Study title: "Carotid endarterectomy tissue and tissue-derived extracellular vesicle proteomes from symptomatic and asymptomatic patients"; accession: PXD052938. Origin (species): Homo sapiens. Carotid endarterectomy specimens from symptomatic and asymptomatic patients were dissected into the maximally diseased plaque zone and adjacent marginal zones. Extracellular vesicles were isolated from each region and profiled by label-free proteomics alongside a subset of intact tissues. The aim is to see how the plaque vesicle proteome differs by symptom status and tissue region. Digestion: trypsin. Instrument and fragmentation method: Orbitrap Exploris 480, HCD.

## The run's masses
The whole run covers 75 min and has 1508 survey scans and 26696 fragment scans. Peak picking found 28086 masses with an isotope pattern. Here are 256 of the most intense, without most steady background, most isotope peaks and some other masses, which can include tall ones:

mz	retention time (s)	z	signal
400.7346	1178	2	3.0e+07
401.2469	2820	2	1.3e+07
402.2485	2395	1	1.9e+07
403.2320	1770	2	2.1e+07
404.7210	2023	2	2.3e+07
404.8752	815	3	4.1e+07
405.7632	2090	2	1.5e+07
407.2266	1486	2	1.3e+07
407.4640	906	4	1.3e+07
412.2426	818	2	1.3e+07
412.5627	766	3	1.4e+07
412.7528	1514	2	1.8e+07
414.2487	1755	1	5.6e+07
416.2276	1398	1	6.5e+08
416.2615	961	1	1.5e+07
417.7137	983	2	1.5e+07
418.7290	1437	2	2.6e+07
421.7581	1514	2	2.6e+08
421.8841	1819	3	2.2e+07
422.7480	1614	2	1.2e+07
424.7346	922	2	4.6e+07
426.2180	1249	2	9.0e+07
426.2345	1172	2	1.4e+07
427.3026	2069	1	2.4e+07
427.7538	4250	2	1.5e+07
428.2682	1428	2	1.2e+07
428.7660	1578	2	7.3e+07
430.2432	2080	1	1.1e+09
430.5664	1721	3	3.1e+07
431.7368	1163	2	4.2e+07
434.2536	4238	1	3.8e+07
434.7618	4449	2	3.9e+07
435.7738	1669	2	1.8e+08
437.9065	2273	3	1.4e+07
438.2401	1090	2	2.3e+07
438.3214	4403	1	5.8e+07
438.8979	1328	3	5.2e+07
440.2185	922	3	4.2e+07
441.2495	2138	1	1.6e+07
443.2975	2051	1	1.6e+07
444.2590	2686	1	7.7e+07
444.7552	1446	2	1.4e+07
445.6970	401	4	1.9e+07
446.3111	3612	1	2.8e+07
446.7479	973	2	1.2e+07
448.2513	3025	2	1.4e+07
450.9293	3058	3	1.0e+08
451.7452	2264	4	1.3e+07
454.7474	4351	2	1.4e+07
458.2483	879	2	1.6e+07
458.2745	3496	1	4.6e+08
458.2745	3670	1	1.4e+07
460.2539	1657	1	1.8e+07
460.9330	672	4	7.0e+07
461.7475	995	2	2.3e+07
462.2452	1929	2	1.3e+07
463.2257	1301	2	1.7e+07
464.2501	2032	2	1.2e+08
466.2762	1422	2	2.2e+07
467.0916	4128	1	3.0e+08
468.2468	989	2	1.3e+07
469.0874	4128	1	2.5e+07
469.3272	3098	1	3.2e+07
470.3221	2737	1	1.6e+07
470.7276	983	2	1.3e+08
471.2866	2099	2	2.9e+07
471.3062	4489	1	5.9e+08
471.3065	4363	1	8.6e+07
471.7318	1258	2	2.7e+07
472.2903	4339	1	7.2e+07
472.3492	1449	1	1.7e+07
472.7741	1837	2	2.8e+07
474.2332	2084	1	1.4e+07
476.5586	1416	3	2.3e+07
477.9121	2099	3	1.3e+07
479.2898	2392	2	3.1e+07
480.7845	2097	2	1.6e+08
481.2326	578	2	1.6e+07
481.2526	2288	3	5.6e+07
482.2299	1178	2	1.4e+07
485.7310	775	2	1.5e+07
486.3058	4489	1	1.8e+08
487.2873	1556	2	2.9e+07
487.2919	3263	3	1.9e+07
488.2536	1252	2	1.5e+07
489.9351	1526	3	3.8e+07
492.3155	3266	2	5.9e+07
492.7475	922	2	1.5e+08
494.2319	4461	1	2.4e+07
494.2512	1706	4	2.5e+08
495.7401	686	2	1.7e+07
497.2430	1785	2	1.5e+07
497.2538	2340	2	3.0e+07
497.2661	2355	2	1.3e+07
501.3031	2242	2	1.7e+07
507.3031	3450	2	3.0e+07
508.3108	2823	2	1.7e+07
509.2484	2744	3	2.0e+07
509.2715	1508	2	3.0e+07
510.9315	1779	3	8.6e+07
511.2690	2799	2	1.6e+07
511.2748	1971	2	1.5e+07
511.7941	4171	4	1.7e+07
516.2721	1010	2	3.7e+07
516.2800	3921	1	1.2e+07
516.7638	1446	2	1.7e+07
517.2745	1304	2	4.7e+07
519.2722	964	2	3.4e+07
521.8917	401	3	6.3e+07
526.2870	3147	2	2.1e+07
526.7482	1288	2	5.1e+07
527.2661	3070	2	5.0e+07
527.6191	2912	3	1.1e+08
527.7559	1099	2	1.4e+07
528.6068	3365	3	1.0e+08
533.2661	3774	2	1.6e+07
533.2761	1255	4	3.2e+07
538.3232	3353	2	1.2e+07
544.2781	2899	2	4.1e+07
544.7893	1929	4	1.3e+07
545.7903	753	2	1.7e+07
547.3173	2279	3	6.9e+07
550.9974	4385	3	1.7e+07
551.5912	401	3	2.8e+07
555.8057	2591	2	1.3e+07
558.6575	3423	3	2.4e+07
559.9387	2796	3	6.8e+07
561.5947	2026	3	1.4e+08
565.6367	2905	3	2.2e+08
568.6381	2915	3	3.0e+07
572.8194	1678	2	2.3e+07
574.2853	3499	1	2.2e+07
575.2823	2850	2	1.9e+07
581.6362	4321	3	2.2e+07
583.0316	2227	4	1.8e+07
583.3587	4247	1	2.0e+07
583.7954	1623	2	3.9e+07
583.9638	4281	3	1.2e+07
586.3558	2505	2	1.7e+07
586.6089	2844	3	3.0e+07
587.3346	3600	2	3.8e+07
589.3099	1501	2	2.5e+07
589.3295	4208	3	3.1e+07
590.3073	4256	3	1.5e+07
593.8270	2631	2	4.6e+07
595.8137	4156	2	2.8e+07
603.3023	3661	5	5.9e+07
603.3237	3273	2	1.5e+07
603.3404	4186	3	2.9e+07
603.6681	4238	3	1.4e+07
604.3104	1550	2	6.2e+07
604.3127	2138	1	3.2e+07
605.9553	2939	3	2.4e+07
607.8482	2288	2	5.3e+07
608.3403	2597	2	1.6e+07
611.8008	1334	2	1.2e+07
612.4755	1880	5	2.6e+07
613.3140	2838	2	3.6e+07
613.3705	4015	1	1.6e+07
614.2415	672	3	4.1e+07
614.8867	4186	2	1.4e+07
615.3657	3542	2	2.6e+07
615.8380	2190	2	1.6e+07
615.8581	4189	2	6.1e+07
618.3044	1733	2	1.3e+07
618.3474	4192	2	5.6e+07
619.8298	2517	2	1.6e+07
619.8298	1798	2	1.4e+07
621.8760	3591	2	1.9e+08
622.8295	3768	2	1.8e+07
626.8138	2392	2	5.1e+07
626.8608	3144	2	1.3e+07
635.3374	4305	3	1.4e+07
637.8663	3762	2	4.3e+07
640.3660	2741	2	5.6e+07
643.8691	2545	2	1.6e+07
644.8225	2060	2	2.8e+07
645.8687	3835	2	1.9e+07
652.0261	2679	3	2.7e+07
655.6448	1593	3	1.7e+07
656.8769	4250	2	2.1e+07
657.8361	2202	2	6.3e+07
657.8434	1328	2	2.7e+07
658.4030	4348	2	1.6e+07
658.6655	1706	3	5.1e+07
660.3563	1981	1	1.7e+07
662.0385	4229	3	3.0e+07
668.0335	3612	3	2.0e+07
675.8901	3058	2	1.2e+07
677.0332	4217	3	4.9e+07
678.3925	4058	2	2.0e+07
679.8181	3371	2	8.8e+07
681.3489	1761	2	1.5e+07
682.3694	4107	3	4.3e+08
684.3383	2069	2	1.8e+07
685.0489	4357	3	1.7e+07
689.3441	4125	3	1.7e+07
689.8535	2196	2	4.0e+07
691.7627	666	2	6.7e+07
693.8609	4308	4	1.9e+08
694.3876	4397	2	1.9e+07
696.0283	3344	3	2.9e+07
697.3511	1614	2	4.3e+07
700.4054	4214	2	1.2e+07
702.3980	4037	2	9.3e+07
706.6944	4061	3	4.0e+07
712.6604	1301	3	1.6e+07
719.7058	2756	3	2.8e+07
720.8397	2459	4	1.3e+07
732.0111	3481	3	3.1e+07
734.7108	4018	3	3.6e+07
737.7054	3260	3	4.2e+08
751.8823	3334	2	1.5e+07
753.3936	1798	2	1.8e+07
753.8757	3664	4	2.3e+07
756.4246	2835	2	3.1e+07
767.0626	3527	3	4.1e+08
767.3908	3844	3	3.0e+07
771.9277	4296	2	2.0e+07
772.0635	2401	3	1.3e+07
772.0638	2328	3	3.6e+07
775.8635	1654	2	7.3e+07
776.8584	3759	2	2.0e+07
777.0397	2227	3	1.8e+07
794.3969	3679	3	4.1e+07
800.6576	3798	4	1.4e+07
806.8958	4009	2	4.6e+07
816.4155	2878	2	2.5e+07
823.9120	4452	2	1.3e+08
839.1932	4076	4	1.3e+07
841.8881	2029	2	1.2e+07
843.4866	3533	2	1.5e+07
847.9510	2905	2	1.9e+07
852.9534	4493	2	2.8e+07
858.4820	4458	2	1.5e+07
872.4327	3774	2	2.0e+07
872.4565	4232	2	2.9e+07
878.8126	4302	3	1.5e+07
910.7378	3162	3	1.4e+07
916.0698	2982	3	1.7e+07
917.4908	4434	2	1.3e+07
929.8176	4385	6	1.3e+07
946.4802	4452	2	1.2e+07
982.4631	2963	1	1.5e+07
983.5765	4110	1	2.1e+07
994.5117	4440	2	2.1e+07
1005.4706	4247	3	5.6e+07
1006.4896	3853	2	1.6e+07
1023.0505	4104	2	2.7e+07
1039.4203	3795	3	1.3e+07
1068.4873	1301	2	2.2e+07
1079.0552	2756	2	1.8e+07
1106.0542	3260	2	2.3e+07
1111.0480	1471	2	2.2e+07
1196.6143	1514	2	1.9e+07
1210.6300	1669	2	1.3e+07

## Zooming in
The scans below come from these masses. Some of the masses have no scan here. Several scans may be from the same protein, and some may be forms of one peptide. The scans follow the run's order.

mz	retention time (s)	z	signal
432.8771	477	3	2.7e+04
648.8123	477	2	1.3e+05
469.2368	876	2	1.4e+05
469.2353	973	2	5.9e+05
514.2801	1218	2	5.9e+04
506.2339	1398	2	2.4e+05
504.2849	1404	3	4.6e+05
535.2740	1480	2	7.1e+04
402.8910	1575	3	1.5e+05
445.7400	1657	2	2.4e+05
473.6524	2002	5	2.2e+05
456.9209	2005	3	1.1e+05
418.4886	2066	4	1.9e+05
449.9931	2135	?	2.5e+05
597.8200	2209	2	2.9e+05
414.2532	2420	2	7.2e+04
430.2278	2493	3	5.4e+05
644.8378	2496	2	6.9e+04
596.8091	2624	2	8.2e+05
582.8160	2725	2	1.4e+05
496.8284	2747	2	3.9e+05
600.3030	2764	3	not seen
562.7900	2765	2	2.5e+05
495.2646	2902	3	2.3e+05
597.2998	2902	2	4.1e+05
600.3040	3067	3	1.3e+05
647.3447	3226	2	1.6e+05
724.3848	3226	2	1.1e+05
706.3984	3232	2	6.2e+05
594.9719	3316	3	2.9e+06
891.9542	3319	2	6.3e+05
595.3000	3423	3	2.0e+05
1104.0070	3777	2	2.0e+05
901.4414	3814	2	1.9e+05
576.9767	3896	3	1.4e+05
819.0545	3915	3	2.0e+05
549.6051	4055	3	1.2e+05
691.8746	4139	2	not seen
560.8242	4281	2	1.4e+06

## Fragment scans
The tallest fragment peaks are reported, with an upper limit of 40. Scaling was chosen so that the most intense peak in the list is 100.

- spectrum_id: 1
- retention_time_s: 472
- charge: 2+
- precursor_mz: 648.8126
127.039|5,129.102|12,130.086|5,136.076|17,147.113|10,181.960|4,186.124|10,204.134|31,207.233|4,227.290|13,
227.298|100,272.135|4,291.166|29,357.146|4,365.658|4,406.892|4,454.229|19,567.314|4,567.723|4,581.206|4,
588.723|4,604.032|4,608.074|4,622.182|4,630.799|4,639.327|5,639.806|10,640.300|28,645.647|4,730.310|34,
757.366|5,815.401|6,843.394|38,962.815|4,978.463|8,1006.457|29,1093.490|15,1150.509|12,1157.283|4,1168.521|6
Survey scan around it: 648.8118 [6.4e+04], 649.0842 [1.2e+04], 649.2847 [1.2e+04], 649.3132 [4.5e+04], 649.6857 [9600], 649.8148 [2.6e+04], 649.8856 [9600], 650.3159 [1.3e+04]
Peaks accounted for:
147.113	y1 +K
204.134	y2 +G
291.166	y3 +S
454.229	y4 +Y
567.314	y5 +I
272.135	b2 +RD
730.310	b6
365.658	b6²⁺
843.394	b7 +I
1006.457	b8 +Y
1093.490	b9 +S
1150.509	b10 +G
129.102	y1-H2O
130.086	y1-NH3
186.124	y2-H2O
357.146	b6-NH3²⁺
815.401	a7
978.463	a8
639.806	prec-H2O²⁺
640.300	prec-NH3²⁺
136.076	imm Y
Plausible peptides: {"RDNTNEIYSGK": "99%"}

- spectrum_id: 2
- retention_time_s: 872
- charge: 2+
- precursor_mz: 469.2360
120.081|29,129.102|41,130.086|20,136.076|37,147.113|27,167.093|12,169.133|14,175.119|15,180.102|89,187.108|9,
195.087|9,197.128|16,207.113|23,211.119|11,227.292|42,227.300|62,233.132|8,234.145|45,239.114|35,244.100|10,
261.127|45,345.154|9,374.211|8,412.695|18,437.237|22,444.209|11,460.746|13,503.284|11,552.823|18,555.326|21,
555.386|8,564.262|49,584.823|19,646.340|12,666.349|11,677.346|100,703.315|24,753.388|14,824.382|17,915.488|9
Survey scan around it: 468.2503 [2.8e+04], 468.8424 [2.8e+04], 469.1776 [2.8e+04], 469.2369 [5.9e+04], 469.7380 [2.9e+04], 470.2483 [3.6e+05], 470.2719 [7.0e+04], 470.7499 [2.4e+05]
Peaks accounted for:
147.113	y1 +K
234.145	y2 +S
564.262	y6
677.346	y7 +L
824.382	y8 +M(+15.99)
412.695	y8²⁺
261.127	b2 +LM(+15.99)
374.211	b3 +L
129.102	y1-H2O
130.086	y1-NH3
197.128	b2-CH4SO
233.132	a2
437.237	prec-CH4SO²⁺
Plausible peptides: {"LM(+15.99)LGGTDSK": "99%"}

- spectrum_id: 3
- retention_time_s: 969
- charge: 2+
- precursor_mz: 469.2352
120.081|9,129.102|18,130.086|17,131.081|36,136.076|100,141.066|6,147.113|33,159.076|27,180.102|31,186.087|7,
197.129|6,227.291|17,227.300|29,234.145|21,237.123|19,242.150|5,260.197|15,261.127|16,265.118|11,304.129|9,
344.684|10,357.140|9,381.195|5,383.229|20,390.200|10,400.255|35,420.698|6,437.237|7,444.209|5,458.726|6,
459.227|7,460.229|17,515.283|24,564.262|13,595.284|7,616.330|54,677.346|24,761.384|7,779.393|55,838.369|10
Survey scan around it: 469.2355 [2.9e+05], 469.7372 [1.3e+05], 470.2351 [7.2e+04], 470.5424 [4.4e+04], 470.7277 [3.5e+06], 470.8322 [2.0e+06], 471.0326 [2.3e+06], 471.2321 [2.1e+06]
The same precursor as scan 2, but 2 min later. Shared peaks include that scan's b2, y1, y2, y6 and y7.
Peaks accounted for:
147.113	y1 +K
234.145	y2 +S
564.262	y6
677.346	y7 +L
261.127	b2 +LM(+15.99)
129.102	y1-H2O
130.086	y1-NH3
197.129	b2-CH4SO
437.237	prec-CH4SO²⁺
460.229	prec-H2O²⁺
Plausible peptides: {"LM(+15.99)LGGTDSK": "99%"}

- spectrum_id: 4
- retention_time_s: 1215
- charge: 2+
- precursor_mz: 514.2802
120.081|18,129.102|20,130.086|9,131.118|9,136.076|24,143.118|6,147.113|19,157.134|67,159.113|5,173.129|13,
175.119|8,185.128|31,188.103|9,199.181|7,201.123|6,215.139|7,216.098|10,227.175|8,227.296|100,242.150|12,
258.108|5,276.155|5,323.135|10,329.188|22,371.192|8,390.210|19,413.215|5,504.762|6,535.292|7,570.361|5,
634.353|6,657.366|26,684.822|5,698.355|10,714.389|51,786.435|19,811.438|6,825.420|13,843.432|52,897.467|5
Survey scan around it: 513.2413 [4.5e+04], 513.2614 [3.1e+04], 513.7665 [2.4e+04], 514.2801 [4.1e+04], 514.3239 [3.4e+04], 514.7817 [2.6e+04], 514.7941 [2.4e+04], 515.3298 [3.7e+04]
Peaks accounted for:
175.119	y1 +R
390.210	y3 +SQ
657.366	y6 +PGL
329.188	y6²⁺
714.389	y7 +G
843.432	y8 +E
185.128	b2 +AL
371.192	b4 +EG
825.420	y8-H2O
413.215	y8-H2O²⁺
157.134	a2
173.129	int(LS-CO)
188.103	int(SQ-CO)
201.123	int(LS)
216.098	int(SQ)
Plausible peptides: {"ALEGPGLSQR": "99%"}

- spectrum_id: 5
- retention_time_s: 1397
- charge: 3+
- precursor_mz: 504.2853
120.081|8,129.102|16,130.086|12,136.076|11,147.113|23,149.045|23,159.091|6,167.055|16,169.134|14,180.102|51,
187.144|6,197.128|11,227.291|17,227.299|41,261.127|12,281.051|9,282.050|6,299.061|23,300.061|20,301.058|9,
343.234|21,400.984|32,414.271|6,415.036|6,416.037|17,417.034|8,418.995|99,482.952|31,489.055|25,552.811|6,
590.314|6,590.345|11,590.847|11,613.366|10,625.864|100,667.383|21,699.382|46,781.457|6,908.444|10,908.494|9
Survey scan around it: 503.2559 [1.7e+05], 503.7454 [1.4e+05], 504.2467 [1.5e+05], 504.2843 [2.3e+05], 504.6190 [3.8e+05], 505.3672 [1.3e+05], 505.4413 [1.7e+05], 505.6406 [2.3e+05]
Peaks accounted for:
147.113	y1 +K
343.234	y3 +PV
414.271	y4 +A
613.366	y6 +AQ
781.457	y8 +PA
590.345	y11²⁺ +LRE
625.864	y12²⁺ +A
699.382	y13²⁺ +M(+15.99)
261.127	b2 +LM(+15.99)
129.102	y1-H2O
130.086	y1-NH3
667.383	y7-NH3
197.128	b2-CH4SO
482.952	prec-CH4SO³⁺
590.847	y11²⁺ iso1
Plausible peptides: {"LM(+15.99)ALREPAAQAPVK": "99%"}

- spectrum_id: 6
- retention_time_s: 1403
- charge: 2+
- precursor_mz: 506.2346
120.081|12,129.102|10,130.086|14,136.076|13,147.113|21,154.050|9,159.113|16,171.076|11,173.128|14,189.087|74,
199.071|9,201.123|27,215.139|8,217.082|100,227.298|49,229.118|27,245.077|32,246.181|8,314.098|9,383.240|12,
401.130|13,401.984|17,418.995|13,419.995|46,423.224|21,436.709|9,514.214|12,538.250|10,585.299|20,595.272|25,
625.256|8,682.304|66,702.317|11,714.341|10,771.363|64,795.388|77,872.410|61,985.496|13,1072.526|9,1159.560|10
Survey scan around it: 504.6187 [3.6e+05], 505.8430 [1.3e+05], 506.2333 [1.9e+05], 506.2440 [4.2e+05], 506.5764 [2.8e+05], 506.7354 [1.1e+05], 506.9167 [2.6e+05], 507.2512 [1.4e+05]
Peaks accounted for:
147.113	y1 +K
423.224	y3 +FE
538.250	y4 +N(+0.98)
595.272	y5 +G
682.304	y6 +S
795.388	y7 +L
217.082	b2 +SE
129.102	y1-H2O
130.086	y1-NH3
199.071	b2-H2O
189.087	a2
173.128	int(LS-CO)
201.123	int(LS)
120.081	imm F
Plausible peptides: {"SELSGN(+0.98)FEK": "99%"}

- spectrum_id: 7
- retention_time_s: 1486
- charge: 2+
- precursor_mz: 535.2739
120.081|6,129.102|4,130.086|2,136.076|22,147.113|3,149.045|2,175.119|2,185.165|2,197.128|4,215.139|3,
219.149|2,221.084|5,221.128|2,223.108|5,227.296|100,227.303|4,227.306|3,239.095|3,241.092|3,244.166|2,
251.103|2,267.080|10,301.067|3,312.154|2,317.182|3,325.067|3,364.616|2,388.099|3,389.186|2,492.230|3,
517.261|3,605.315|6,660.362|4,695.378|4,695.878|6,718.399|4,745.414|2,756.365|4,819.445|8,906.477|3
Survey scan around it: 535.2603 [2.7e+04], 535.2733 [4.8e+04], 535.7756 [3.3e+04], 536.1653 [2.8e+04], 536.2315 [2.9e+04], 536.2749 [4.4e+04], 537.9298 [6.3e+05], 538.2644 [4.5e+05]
Peaks accounted for:
147.113	y1 +K
492.230	y4 +ESE
605.315	y5 +L
718.399	y6 +L
819.445	y7 +T
906.477	y8 +S
251.103	b2 +YS
129.102	y1-H2O
130.086	y1-NH3
223.108	a2
136.076	imm Y
Plausible peptides: {"YSTLLESEK": "99%"}

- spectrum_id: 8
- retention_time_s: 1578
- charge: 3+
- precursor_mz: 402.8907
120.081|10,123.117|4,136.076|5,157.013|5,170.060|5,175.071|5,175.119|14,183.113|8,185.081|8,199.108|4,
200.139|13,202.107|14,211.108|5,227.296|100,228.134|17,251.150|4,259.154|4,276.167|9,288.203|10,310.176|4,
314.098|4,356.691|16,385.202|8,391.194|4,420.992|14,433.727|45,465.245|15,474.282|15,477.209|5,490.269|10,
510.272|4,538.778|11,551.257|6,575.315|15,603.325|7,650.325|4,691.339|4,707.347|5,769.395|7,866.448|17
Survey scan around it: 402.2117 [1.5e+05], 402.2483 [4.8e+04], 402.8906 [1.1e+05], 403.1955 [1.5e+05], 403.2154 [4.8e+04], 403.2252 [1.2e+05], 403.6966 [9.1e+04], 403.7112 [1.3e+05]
Peaks accounted for:
175.119	y1 +R
276.167	y2 +T
575.315	y5 +GLE
356.691	y6²⁺ +H
769.395	y7 +G
385.202	y7²⁺
866.448	y8 +P
433.727	y8²⁺
490.269	y9²⁺ +L
228.134	b2 +LN
538.778	y10-NH3²⁺
211.108	b2-NH3
200.139	a2
Plausible peptides: {"LNLPGHGLETR": "99%"}

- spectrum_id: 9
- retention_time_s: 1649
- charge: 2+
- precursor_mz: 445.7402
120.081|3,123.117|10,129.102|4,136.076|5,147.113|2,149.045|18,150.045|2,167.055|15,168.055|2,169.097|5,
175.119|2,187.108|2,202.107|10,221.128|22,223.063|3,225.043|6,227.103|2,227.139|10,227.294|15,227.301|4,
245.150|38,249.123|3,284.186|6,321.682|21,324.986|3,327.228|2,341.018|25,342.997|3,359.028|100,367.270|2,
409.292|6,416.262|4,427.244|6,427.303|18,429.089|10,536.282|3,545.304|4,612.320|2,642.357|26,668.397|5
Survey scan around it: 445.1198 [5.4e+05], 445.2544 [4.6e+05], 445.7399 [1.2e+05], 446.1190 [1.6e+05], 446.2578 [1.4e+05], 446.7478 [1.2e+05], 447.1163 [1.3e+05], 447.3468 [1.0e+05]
Peaks accounted for:
175.119	y1 +R
416.262	y3 +IQ
545.304	y4 +E
642.357	y5 +P
321.682	y5²⁺
249.123	b2 +TF
221.128	a2
120.081	imm F
Plausible peptides: {"TFPEIQR": "95%"}

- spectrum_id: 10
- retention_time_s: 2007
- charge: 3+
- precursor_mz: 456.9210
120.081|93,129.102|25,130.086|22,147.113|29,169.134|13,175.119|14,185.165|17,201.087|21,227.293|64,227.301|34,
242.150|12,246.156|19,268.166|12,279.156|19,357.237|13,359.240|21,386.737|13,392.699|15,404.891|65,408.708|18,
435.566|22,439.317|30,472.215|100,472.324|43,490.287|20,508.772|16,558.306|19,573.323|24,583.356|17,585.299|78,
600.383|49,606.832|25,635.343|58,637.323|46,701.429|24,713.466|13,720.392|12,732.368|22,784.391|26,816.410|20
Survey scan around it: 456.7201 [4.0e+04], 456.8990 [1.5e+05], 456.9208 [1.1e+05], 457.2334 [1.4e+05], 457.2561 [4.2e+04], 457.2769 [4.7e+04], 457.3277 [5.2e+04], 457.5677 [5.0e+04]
Peaks accounted for:
147.113	y1 +K
386.737	y6²⁺
508.772	y8²⁺ +DE
558.306	y9²⁺ +V
606.832	y10²⁺ +P
404.891	y10³⁺
635.343	y11²⁺ +G
130.086	y1-NH3
129.102	a2
Plausible peptides: {"VGPVDEVRELQK": "99%"}

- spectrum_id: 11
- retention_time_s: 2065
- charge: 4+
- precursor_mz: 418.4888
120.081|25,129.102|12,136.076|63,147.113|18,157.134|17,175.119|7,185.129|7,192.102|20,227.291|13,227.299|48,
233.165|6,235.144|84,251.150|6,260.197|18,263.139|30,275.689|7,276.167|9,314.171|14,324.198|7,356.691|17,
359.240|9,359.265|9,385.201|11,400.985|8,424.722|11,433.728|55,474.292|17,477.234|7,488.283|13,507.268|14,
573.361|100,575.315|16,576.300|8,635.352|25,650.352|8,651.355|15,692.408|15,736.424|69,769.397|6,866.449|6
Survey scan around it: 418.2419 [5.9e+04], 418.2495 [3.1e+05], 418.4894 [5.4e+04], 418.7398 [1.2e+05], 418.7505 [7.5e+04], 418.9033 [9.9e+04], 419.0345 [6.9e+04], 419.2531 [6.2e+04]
Compared with scan 8, the neutral mass is about 464.28 Da heavier. Recurring here: that scan's y1, y2, y5, y6²⁺, y7, y7²⁺, y8 and y8²⁺. Shifted by that mass: that scan's b2 to 692.408 (b6 here).
Peaks accounted for:
175.119	y1 +R
276.167	y2 +T
575.315	y5 +GLE
356.691	y6²⁺ +H
769.397	y7 +G
385.201	y7²⁺
866.449	y8 +P
433.728	y8²⁺
692.408	b6
424.722	y8-H2O²⁺
Plausible peptides: {"LLHTLNLPGHGLETR": "99%"}

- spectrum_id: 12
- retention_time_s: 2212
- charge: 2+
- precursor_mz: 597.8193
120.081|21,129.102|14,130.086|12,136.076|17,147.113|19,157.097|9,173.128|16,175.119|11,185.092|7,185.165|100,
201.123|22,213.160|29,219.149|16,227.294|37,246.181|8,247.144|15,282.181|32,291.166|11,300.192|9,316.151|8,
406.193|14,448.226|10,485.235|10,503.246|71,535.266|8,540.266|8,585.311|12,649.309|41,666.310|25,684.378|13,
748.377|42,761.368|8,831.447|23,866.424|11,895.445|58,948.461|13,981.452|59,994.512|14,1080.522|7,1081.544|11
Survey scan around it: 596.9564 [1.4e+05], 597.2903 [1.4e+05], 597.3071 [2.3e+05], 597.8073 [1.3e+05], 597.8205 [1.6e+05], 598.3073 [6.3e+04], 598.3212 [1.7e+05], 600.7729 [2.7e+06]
Peaks accounted for:
175.119	y1 +R
535.266	y4 +NM(+15.99)V
649.309	y5 +N
748.377	y6 +V
895.445	y7 +F
448.226	y7²⁺
994.512	y8 +V
1081.544	y9 +S
201.123	b2 +LS
300.192	b3 +V
585.311	y5-CH4SO
684.378	y6-CH4SO
831.447	y7-CH4SO
282.181	b3-H2O
173.128	a2
120.081	imm F
Plausible peptides: {"LSVFVNNM(+15.99)VR": "99%"}

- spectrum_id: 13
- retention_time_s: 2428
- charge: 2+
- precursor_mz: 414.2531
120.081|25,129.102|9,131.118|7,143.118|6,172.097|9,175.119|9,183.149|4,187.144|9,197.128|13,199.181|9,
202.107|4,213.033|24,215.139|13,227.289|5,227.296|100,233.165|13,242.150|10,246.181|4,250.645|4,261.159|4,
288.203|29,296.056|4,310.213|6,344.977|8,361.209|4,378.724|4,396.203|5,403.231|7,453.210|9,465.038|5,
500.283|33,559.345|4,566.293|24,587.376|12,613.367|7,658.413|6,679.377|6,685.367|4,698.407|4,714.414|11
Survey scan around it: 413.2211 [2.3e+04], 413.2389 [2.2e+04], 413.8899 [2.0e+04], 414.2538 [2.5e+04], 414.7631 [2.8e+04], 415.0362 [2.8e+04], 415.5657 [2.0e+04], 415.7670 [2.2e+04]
Peaks accounted for:
175.119	y1 +R
288.203	y2 +L
403.231	y3 +D
500.283	y4 +P
250.645	y4²⁺
613.367	y5 +I
714.414	y6 +T
215.139	b2 +IT
197.128	b2-H2O
310.213	b3-H2O
187.144	a2
Plausible peptides: {"ITIPDLR": "99%"}

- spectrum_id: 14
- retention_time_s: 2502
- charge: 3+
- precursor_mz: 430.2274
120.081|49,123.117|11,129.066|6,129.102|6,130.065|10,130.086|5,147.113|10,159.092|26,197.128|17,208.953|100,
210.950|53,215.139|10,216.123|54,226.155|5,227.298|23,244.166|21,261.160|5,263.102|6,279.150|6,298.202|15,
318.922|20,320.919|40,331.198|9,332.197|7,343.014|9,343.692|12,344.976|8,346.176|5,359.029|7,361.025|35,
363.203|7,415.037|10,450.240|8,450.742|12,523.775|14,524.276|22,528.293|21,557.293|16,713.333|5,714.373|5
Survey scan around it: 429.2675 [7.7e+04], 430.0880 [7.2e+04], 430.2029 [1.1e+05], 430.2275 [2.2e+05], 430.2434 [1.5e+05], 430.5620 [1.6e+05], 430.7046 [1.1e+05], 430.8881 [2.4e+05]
Peaks accounted for:
147.113	y1 +K
244.166	y2 +P
331.198	y3 +S
557.293	y5 +PE
279.150	y5²⁺
450.240	y7²⁺ +RW
523.775	y8²⁺ +F
129.102	y1-H2O
130.086	y1-NH3
226.155	y2-H2O
528.293	b4-H2O
714.373	b5-H2O
215.139	a2
120.081	imm F
159.092	imm W
Plausible peptides: {"EIFRWPESPK": "99%"}

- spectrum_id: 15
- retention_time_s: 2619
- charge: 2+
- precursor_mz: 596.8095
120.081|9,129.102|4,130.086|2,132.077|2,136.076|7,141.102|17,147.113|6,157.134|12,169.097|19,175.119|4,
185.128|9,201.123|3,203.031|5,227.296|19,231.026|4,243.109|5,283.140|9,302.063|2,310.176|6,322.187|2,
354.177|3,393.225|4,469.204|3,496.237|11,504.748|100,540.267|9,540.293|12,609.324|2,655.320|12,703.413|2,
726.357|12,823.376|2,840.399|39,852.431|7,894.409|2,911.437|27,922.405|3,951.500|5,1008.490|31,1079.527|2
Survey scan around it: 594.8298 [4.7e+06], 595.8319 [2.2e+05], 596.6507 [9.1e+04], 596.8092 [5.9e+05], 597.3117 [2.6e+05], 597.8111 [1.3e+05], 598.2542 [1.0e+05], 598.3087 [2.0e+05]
Peaks accounted for:
175.119	y1 +R
322.187	y2 +F
393.225	y3 +A
540.293	y4 +F
655.320	y5 +D
726.357	y6 +A
840.399	y7 +N
911.437	y8 +A
1008.490	y9 +P
504.748	y9²⁺
1079.527	y10 +A
540.267	y10²⁺
185.128	b2 +IA
823.376	y7-NH3
894.409	y8-NH3
496.237	y9-NH3²⁺
157.134	a2
141.102	int(AP-CO)
169.097	int(AP)
283.140	int(PAN)
354.177	int(APAN)
469.204	int(PANAD)
120.081	imm F
Plausible peptides: {"IAPANADFAFR": "99%"}

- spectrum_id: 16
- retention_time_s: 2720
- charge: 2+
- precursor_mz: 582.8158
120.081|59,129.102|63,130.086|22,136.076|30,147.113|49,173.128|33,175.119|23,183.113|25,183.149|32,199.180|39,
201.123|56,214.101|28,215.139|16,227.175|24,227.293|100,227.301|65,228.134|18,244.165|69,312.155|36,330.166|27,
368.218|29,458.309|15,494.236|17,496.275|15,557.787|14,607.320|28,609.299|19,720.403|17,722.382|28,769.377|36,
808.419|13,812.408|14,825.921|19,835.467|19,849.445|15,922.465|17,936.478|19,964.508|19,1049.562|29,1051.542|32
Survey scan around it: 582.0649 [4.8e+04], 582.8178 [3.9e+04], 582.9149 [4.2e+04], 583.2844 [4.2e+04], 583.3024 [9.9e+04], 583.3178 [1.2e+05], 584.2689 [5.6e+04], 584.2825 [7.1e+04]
Peaks accounted for:
609.299	y6
722.382	y7 +L
835.467	y8 +I
964.508	y9 +E
1051.542	y10 +S
201.123	b2 +IS
330.166	b3 +E
1049.562	b10
183.113	b2-H2O
312.155	b3-H2O
173.128	a2
Plausible peptides: {"ISEILLDHGAP": "99%"}

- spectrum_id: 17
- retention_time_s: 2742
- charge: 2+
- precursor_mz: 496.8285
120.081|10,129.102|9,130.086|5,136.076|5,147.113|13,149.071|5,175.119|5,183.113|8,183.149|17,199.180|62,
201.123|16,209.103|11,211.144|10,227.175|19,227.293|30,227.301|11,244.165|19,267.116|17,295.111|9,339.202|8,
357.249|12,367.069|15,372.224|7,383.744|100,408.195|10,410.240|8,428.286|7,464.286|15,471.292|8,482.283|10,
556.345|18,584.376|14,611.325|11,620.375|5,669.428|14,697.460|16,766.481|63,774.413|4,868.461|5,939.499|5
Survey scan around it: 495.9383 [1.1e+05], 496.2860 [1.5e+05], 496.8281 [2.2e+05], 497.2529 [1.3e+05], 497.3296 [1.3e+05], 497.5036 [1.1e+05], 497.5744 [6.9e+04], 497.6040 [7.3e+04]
Peaks accounted for:
147.113	y1 +K
357.249	y3 +PL
428.286	y4 +A
556.345	y5 +Q
669.428	y6 +L
766.481	y7 +P
383.744	y7²⁺
227.175	b2 +LI
129.102	y1-H2O
130.086	y1-NH3
199.180	a2
183.149	int(IP-CO)
211.144	int(IP)
339.202	int(PLQ)
410.240	int(PLQA)
620.375	int(PLQAPL)
Plausible peptides: {"LIPLQAPLK": "99%"}

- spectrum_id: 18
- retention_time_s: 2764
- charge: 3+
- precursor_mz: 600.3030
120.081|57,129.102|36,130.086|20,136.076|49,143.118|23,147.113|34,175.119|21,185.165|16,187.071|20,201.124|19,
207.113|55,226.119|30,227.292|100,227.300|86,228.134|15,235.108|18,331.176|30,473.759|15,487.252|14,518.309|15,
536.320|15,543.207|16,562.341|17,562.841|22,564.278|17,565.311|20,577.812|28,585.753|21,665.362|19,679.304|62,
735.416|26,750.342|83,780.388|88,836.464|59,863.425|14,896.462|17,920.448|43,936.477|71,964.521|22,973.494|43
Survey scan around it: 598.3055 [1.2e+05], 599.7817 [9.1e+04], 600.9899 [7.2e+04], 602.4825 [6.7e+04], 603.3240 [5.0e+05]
Peaks accounted for:
147.113	y1 +K
564.278	y4 +SQW(+15.99)
679.304	y5 +D
750.342	y6 +A
863.425	y7 +L
920.448	y8 +G
536.320	b5
665.362	b6 +E
780.388	b7 +D
936.477	b9 +VG
129.102	y1-H2O
130.086	y1-NH3
331.176	y2-H2O
518.309	b5-H2O
Plausible peptides: {"HVVSLEDVGLADSQW(+15.99)K": "75%"}

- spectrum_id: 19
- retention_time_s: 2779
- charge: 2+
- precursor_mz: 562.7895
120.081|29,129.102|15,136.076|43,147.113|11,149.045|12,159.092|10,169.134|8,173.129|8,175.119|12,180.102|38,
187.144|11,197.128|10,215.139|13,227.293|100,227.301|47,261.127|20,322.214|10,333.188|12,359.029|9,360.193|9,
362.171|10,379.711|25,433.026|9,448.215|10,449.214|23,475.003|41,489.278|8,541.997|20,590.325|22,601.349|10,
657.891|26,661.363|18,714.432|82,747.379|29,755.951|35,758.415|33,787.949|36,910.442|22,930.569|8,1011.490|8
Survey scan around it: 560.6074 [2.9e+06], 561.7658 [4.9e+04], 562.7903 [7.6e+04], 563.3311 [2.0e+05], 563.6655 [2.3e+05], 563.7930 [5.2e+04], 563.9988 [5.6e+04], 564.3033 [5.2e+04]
Peaks accounted for:
175.119	y1 +R
333.188	y3 +GT
448.215	y4 +D
747.379	y6 +WI
910.442	y7 +Y
1011.490	y8 +T
215.139	b2 +LT
197.128	b2-H2O
360.193	b3-H2O
187.144	a2
136.076	imm Y
159.092	imm W
Plausible peptides: {"LTYWIDGTR": "99%"}

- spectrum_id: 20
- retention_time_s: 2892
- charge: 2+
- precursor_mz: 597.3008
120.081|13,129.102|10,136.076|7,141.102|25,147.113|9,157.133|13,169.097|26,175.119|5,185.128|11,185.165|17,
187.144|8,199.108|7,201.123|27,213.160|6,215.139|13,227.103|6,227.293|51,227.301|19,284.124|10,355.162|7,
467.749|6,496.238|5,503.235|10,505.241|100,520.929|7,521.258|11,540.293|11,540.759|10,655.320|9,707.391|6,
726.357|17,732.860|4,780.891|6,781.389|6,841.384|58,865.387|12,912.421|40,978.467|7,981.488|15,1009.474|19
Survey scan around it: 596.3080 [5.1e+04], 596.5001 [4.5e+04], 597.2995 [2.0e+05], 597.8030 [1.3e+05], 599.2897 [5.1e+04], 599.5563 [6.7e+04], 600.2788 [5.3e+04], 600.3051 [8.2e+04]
Against scan 15, this peptide measures about 0.98 Da heavier. The peaks in common include that scan's b2, y1, y4, y5 and y6. Shifted by that mass, divided by the ion's charge: that scan's y7 to 841.384, y8 to 912.421, y9 to 1009.474, y9²⁺ to 505.241, y10²⁺ to 540.759.
Peaks accounted for:
175.119	y1 +R
540.293	y4 +FAF
655.320	y5 +D
726.357	y6 +A
841.384	y7 +N(+0.98)
912.421	y8 +A
1009.474	y9 +P
505.241	y9²⁺
540.759	y10²⁺ +A
185.128	b2 +IA
496.238	y9-H2O²⁺
157.133	a2
141.102	int(AP-CO)
169.097	int(AP)
284.124	int(PAN(+0.98))
355.162	int(APAN(+0.98))
120.081	imm F
Plausible peptides: {"IAPAN(+0.98)ADFAFR": "99%"}

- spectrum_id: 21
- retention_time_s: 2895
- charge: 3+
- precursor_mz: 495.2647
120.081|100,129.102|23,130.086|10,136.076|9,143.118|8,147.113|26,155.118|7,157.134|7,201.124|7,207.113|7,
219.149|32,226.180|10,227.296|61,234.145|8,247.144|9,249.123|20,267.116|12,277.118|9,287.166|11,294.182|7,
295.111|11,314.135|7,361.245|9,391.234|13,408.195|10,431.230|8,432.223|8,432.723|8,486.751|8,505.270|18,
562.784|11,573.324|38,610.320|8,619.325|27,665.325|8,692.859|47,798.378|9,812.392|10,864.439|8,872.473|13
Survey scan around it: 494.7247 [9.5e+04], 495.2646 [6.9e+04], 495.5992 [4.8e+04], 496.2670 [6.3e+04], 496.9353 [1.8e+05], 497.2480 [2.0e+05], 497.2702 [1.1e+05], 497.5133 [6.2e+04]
Peaks accounted for:
147.113	y1 +K
361.245	y3 +TL
573.324	y5 +PD
287.166	y5²⁺
872.473	y8 +N(+0.98)AL
505.270	y9²⁺ +H
562.784	y10²⁺ +D
619.325	y11²⁺ +L
692.859	y12²⁺ +F
247.144	b2 +VF
798.378	b7
129.102	y1-H2O
130.086	y1-NH3
610.320	y11-H2O²⁺
219.149	a2
314.135	int(PDT)
120.081	imm F
Plausible peptides: {"VFLDHN(+0.98)ALPDTLK": "98%"}

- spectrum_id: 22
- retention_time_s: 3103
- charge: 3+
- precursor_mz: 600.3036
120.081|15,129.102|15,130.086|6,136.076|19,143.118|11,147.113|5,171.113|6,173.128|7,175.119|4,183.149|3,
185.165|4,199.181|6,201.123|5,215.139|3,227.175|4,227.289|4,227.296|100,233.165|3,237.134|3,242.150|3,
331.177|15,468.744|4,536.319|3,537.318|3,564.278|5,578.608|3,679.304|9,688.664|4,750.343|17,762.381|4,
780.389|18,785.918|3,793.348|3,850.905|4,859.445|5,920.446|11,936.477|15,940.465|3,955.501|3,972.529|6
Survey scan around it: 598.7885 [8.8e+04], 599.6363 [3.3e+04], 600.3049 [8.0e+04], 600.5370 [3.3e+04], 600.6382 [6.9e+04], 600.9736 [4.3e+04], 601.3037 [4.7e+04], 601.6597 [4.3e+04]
Peaks accounted for:
147.113	y1 +K
564.278	y4 +SQW(+15.99)
679.304	y5 +D
750.343	y6 +A
920.446	y8 +GL
237.134	b2 +HV
536.319	b5 +VSL
780.389	b7 +ED
936.477	b9 +VG
468.744	b9²⁺
129.102	y1-H2O
130.086	y1-NH3
331.177	y2-H2O
762.381	b7-H2O
242.150	int(GLA)
Plausible peptides: {"HVVSLEDVGLADSQW(+15.99)K": "75%"}

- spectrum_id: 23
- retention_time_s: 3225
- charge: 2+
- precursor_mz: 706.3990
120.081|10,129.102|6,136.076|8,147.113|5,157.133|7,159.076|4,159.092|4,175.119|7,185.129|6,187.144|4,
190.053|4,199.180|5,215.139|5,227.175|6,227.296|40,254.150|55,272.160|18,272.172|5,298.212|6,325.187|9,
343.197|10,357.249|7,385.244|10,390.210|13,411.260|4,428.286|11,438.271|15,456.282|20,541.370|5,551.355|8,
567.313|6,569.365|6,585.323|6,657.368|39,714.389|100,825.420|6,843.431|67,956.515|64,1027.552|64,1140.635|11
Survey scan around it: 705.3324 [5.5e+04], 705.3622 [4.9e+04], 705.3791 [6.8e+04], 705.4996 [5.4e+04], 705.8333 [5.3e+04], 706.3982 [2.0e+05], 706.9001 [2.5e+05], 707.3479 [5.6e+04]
Relative to scan 4, this peptide measures about 384.24 Da heavier. The peaks in common include that scan's y1, y3, y6, y7 and y8. Moved by the same mass: scan 4's b2 to 569.365 (b6 here).
Peaks accounted for:
175.119	y1 +R
390.210	y3 +SQ
657.368	y6 +PGL
714.389	y7 +G
843.431	y8 +E
956.515	y9 +L
1027.552	y10 +A
1140.635	y11 +L
159.076	b2 +GT
272.160	b3 +L
385.244	b4 +L
456.282	b5 +A
569.365	b6 +L
825.420	y8-H2O
254.150	b3-H2O
438.271	b5-H2O
551.355	b6-H2O
357.249	a4
428.286	a5
541.370	a6
157.133	int(LA-CO)
185.129	int(LA)
187.144	int(TL-CO)
199.180	int(LL-CO)
215.139	int(TL)
227.175	int(LL)
298.212	int(LLA)
325.187	int(GPGL)
Plausible peptides: {"GTLLALEGPGLSQR": "99%"}

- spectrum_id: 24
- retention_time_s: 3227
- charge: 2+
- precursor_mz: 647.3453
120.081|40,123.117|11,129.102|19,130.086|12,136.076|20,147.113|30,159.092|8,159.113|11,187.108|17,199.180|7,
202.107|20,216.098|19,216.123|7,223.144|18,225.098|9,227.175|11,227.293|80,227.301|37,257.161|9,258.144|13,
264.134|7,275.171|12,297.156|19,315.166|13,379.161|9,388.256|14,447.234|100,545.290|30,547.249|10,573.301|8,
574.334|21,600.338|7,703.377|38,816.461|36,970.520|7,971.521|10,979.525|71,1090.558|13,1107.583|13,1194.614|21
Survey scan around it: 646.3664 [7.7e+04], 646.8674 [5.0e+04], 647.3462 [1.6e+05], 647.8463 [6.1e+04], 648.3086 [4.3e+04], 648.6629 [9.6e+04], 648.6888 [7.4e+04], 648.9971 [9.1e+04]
Peaks accounted for:
147.113	y1 +K
275.171	y2 +Q
388.256	y3 +L
574.334	y4 +W
703.377	y5 +E
816.461	y6 +I
979.525	y7 +Y
1107.583	y8 +Q
1194.614	y9 +S
187.108	b2 +VS
315.166	b3 +Q
129.102	y1-H2O
130.086	y1-NH3
257.161	y2-H2O
258.144	y2-NH3
1090.558	y8-NH3
545.290	y8-H2O²⁺
297.156	b3-H2O
573.301	b5-H2O
159.113	a2
216.098	int(SQ)
379.161	int(SQY)
136.076	imm Y
159.092	imm W
Plausible peptides: {"VSQYIEWLQK": "99%"}

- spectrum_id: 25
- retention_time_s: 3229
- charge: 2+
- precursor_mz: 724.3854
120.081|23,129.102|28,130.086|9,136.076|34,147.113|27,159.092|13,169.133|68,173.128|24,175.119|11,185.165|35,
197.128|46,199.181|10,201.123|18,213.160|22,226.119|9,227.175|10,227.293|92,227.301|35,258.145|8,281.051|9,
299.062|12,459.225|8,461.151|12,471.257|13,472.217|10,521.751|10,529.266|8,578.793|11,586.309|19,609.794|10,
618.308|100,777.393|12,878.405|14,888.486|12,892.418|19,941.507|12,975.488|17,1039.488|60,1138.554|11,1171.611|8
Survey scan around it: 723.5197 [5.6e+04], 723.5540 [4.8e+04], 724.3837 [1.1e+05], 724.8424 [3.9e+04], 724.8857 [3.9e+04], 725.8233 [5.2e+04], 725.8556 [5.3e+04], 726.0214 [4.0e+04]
Peaks accounted for:
147.113	y1 +K
777.393	y6
892.418	y7 +D
1039.488	y8 +F
1138.554	y9 +V
618.308	y10²⁺ +P
213.160	b2 +VL
129.102	y1-H2O
130.086	y1-NH3
258.145	y2-NH3
975.488	y8-CH4SO
1171.611	y10-CH4SO
586.309	y10-CH4SO²⁺
609.794	y10-NH3²⁺
185.165	a2
459.225	int(PVFD)
120.081	imm F
Plausible peptides: {"VLPVFDNLM(+15.99)QQK": "99%"}

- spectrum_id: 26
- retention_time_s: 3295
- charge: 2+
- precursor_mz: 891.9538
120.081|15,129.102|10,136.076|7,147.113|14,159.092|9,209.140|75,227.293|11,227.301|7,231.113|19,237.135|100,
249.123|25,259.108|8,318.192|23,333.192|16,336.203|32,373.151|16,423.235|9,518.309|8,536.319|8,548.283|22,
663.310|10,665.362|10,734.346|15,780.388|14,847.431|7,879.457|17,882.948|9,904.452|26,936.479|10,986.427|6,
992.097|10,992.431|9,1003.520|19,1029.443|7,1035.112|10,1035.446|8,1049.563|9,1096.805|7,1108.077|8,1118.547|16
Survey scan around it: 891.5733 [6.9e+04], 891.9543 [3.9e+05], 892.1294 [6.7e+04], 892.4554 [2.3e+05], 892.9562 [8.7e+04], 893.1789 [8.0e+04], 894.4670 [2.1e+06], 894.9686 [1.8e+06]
Peaks accounted for:
147.113	y1 +K
333.192	y2 +W
548.283	y4 +SQ
663.310	y5 +D
734.346	y6 +A
847.431	y7 +L
904.452	y8 +G
1003.520	y9 +V
1118.547	y10 +D
237.135	b2 +HV
336.203	b3 +V
423.235	b4 +S
536.319	b5 +L
665.362	b6 +E
780.388	b7 +D
879.457	b8 +V
936.479	b9 +G
1049.563	b10 +L
129.102	y1-H2O
318.192	b3-H2O
518.309	b5-H2O
209.140	a2
882.948	prec-H2O²⁺
159.092	imm W
Plausible peptides: {"HVVSLEDVGLADSQWK": "99%"}

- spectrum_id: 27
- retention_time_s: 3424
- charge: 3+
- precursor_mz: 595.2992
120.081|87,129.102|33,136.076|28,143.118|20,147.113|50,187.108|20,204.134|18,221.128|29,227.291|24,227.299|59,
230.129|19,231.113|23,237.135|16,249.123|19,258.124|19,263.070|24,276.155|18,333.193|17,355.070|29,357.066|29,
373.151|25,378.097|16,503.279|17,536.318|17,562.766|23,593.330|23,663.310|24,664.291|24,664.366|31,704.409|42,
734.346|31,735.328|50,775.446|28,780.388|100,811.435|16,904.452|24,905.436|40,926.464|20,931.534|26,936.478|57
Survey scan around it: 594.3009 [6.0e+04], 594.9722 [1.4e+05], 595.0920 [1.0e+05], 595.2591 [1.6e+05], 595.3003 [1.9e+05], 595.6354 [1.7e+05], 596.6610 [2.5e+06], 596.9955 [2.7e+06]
Compared with scan 26, this peptide measures about 0.98 Da heavier. The peaks in common include that scan's b2, b5, b7, b9, y1 and y2. Shifted by that mass: scan 26's y5 to 664.291, y6 to 735.328, y8 to 905.436.
Peaks accounted for:
147.113	y1 +K
333.193	y2 +W
664.291	y5 +DSQ(+0.98)
735.328	y6 +A
905.436	y8 +GL
237.135	b2 +HV
536.318	b5 +VSL
780.388	b7 +ED
936.478	b9 +VG
129.102	y1-H2O
Plausible peptides: {"HVVSLEDVGLADSQ(+0.98)WK": "90%"}

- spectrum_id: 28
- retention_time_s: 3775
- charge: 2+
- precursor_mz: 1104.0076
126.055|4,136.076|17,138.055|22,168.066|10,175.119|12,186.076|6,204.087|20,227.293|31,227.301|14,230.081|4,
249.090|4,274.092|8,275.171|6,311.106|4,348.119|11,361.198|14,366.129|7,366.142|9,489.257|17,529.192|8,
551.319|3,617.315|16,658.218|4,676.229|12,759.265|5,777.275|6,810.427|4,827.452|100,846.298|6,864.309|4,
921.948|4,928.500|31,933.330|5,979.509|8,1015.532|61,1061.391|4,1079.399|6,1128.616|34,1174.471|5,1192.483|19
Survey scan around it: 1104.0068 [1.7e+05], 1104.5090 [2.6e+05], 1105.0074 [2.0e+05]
Peaks accounted for:
175.119	y1 +R
361.198	y2 +W
489.257	y3 +Q
617.315	y4 +Q
827.452	y6 +PL
928.500	y7 +T
1015.532	y8 +S
1128.616	y9 +L
366.129	b3 +DSY
529.192	b4 +Y
676.229	b5 +M(+15.99)
777.275	b6 +T
864.309	b7 +S
1079.399	b9 +SQ
1192.483	b10 +L
810.427	y6-NH3
348.119	b3-H2O
658.218	b5-H2O
759.265	b6-H2O
846.298	b7-H2O
933.330	b8-H2O
1061.391	b9-H2O
1174.471	b10-H2O
249.090	int(M(+15.99)T)
311.106	int(YM(+15.99))
136.076	imm Y
Plausible peptides: {"DSYYM(+15.99)TSSQLSTPLQQWR": "99%"}

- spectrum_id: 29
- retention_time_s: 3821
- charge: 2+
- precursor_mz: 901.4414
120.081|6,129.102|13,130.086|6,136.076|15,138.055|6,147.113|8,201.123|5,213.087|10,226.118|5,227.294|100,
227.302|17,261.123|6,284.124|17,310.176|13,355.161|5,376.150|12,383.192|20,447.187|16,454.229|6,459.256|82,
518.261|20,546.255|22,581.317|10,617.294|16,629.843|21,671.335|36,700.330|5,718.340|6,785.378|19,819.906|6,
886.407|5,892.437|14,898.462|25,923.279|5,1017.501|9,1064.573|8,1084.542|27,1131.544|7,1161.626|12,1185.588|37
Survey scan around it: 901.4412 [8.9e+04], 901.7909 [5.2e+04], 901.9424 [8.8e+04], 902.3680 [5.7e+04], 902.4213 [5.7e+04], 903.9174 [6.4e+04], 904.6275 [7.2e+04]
Peaks accounted for:
147.113	y1 +K
459.256	y4 +PSQ
671.335	y6 +PD
785.378	y7 +N
898.462	y8 +L
1084.542	y9 +W
1185.588	y10 +T
819.906	y15²⁺
261.123	b2 +YP
376.150	b3 +D
447.187	b4 +A
546.255	b5 +V
617.294	b6 +A
718.340	b7 +T
1017.501	b9 +WL
1131.544	b10 +N
129.102	y1-H2O
130.086	y1-NH3
700.330	b7-H2O
886.407	b8-H2O
518.261	a5
892.437	prec-H2O²⁺
213.087	int(PD)
284.124	int(PDA)
383.192	int(PDAV)
454.229	int(PDAVA)
136.076	imm Y
Plausible peptides: {"YPDAVATWLNPDPSQK": "99%"}

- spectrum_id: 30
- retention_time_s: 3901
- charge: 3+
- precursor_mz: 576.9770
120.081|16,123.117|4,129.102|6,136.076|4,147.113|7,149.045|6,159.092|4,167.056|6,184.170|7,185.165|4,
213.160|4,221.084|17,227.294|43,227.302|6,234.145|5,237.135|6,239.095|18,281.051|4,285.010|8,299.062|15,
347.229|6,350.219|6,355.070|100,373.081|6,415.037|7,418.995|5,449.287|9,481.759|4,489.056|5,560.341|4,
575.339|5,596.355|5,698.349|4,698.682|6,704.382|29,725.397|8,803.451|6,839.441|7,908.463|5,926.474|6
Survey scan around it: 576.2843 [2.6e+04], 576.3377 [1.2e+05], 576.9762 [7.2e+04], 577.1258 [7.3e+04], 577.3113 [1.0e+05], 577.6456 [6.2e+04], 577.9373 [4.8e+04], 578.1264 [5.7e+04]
Peaks accounted for:
147.113	y1 +K
234.145	y2 +S
347.229	y3 +L
575.339	y5 +DI
704.382	y6 +E
803.451	y7 +V
237.135	b2 +VH
350.219	b3 +L
449.287	b4 +V
596.355	b5 +F
725.397	b6 +E
839.441	b7 +N
926.474	b8 +S
129.102	y1-H2O
908.463	b8-H2O
120.081	imm F
Plausible peptides: {"VHLVFENSVEDILSK": "99%"}

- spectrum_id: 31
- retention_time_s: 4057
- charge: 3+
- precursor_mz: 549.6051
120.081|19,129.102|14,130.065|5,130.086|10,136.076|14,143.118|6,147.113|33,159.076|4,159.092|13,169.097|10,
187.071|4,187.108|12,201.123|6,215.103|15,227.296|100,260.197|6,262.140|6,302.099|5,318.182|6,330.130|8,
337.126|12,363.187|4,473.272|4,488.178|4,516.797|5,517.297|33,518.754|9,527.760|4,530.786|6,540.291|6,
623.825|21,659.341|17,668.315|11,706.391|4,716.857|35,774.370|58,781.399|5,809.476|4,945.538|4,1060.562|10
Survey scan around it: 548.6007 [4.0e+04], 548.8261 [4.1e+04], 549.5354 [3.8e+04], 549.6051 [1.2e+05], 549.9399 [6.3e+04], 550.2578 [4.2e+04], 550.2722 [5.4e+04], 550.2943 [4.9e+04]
Peaks accounted for:
147.113	y1 +K
262.140	y2 +D
363.187	y3 +T
945.538	y8
473.272	y8²⁺
1060.562	y9 +D
530.786	y9²⁺
623.825	y10²⁺ +W
659.341	y11²⁺ +A
716.857	y12²⁺ +D
774.370	y13²⁺ +D
215.103	b2 +VD
330.130	b3 +D
129.102	y1-H2O
130.086	y1-NH3
187.108	a2
159.076	int(DA-CO)
187.071	int(DA)
302.099	int(DDA)
488.178	int(DDAW)
159.092	imm W
Plausible peptides: {"VDDAWDLLREATDK": "99%"}

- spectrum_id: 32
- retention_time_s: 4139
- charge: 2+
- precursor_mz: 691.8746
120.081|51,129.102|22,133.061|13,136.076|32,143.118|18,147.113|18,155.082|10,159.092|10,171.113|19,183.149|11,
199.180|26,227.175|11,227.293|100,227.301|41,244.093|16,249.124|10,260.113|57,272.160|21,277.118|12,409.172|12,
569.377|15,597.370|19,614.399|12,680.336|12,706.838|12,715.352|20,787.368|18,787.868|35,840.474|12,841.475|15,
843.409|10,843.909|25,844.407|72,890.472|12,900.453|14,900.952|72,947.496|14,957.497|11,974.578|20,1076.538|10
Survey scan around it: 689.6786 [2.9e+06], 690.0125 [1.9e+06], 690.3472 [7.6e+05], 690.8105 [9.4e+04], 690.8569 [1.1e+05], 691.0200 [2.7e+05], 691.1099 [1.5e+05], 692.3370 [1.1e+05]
Peaks accounted for:
133.061	y1 +N
409.172	y3 +FE
171.113	b2 +GL
974.578	b9
244.093	y2-H2O
143.118	a2
120.081	imm F
Plausible peptides: {"GLLQNVHLVFEN": "35%"}

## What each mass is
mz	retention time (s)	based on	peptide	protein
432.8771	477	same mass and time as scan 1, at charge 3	RDNTNEIYSGK	ITGB1
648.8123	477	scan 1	RDNTNEIYSGK	ITGB1
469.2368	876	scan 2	LM(+15.99)LGGTDSK	CTSD
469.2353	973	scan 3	LM(+15.99)LGGTDSK	CTSD
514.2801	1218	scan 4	ALEGPGLSQR	THBS2
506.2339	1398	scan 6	SELSGN(+0.98)FEK	ANXA11 (or a close relative)
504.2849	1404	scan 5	LM(+15.99)ALREPAAQAPVK	Immunoglobulin delta heavy chain (P0DOX3) (or a close relative)
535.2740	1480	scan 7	YSTLLESEK	ADA2
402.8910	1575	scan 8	LNLPGHGLETR	SERPINA4
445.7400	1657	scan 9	TFPEIQR	Immunoglobulin delta heavy chain (P0DOX3) (or a close relative)
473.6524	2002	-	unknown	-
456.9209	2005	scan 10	VGPVDEVRELQK	CTSD
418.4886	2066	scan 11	LLHTLNLPGHGLETR	SERPINA4
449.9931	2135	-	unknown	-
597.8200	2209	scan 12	LSVFVNNM(+15.99)VR	CTSF
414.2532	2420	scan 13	ITIPDLR	PLTP
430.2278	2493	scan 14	EIFRWPESPK	Immunoglobulin delta heavy chain (P0DOX3) (or a close relative)
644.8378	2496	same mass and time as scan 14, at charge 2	EIFRWPESPK	Immunoglobulin delta heavy chain (P0DOX3) (or a close relative)
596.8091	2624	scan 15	IAPANADFAFR	SERPINA4
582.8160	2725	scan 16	ISEILLDHGAP	ANK1
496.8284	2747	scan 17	LIPLQAPLK	PLTP
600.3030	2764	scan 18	HVVSLEDVGLADSQW(+15.99)K (uncertain)	THBS2, if the peptide is right
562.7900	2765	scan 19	LTYWIDGTR	THBS2
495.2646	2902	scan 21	VFLDHN(+0.98)ALPDTLK	ITGB2
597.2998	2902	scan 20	IAPAN(+0.98)ADFAFR	SERPINA4
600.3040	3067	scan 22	HVVSLEDVGLADSQW(+15.99)K (uncertain)	THBS2, if the peptide is right
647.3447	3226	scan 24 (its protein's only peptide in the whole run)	VSQYIEWLQK	F7 (rests on one peptide)
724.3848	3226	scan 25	VLPVFDNLM(+15.99)QQK	CTSD
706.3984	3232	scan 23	GTLLALEGPGLSQR	THBS2
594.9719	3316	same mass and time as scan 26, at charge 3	HVVSLEDVGLADSQWK	THBS2
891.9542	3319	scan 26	HVVSLEDVGLADSQWK	THBS2
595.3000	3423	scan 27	HVVSLEDVGLADSQ(+0.98)WK	THBS2
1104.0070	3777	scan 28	DSYYM(+15.99)TSSQLSTPLQQWR	Immunoglobulin delta heavy chain (P0DOX3) (or a close relative)
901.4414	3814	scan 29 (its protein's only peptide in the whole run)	YPDAVATWLNPDPSQK	SPP1 (rests on one peptide)
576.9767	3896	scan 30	VHLVFENSVEDILSK	THBS2
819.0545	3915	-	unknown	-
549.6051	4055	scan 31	VDDAWDLLREATDK	LAMA2
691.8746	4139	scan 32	GLLQNVHLVFEN (only a guess)	THBS2, if the peptide is right
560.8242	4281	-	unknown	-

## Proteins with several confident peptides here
- Scans 2, 3, 10 and 25: 3 peptides of Cathepsin D (CTSD, P07339). These scans cover residues 211-222, 245-253 and 302-313 of its 412 residues.
- Scans 4, 19, 23, 26, 27 and 30: 5 peptides of Thrombospondin-2 (THBS2, P35442). These scans cover residues 98-111, 126-150 and 209-223 of its 1172 residues. Scans 18, 22 and 32 may belong here too.
- Scans 5, 9, 14 and 28: 4 peptides of Immunoglobulin delta heavy chain (P0DOX3). These scans cover residues 182-188, 190-207, 225-234 and 390-403 of its 512 residues. Each could also come from a close relative.
- Scans 8, 11, 15 and 20: 3 peptides of Kallistatin (SERPINA4, P29622). These scans cover residues 51-61 and 124-138 of its 427 residues.
- Scans 13 and 17: 2 peptides of Phospholipid transfer protein (PLTP, P55058). These scans cover residues 49-55 and 407-415 of its 493 residues.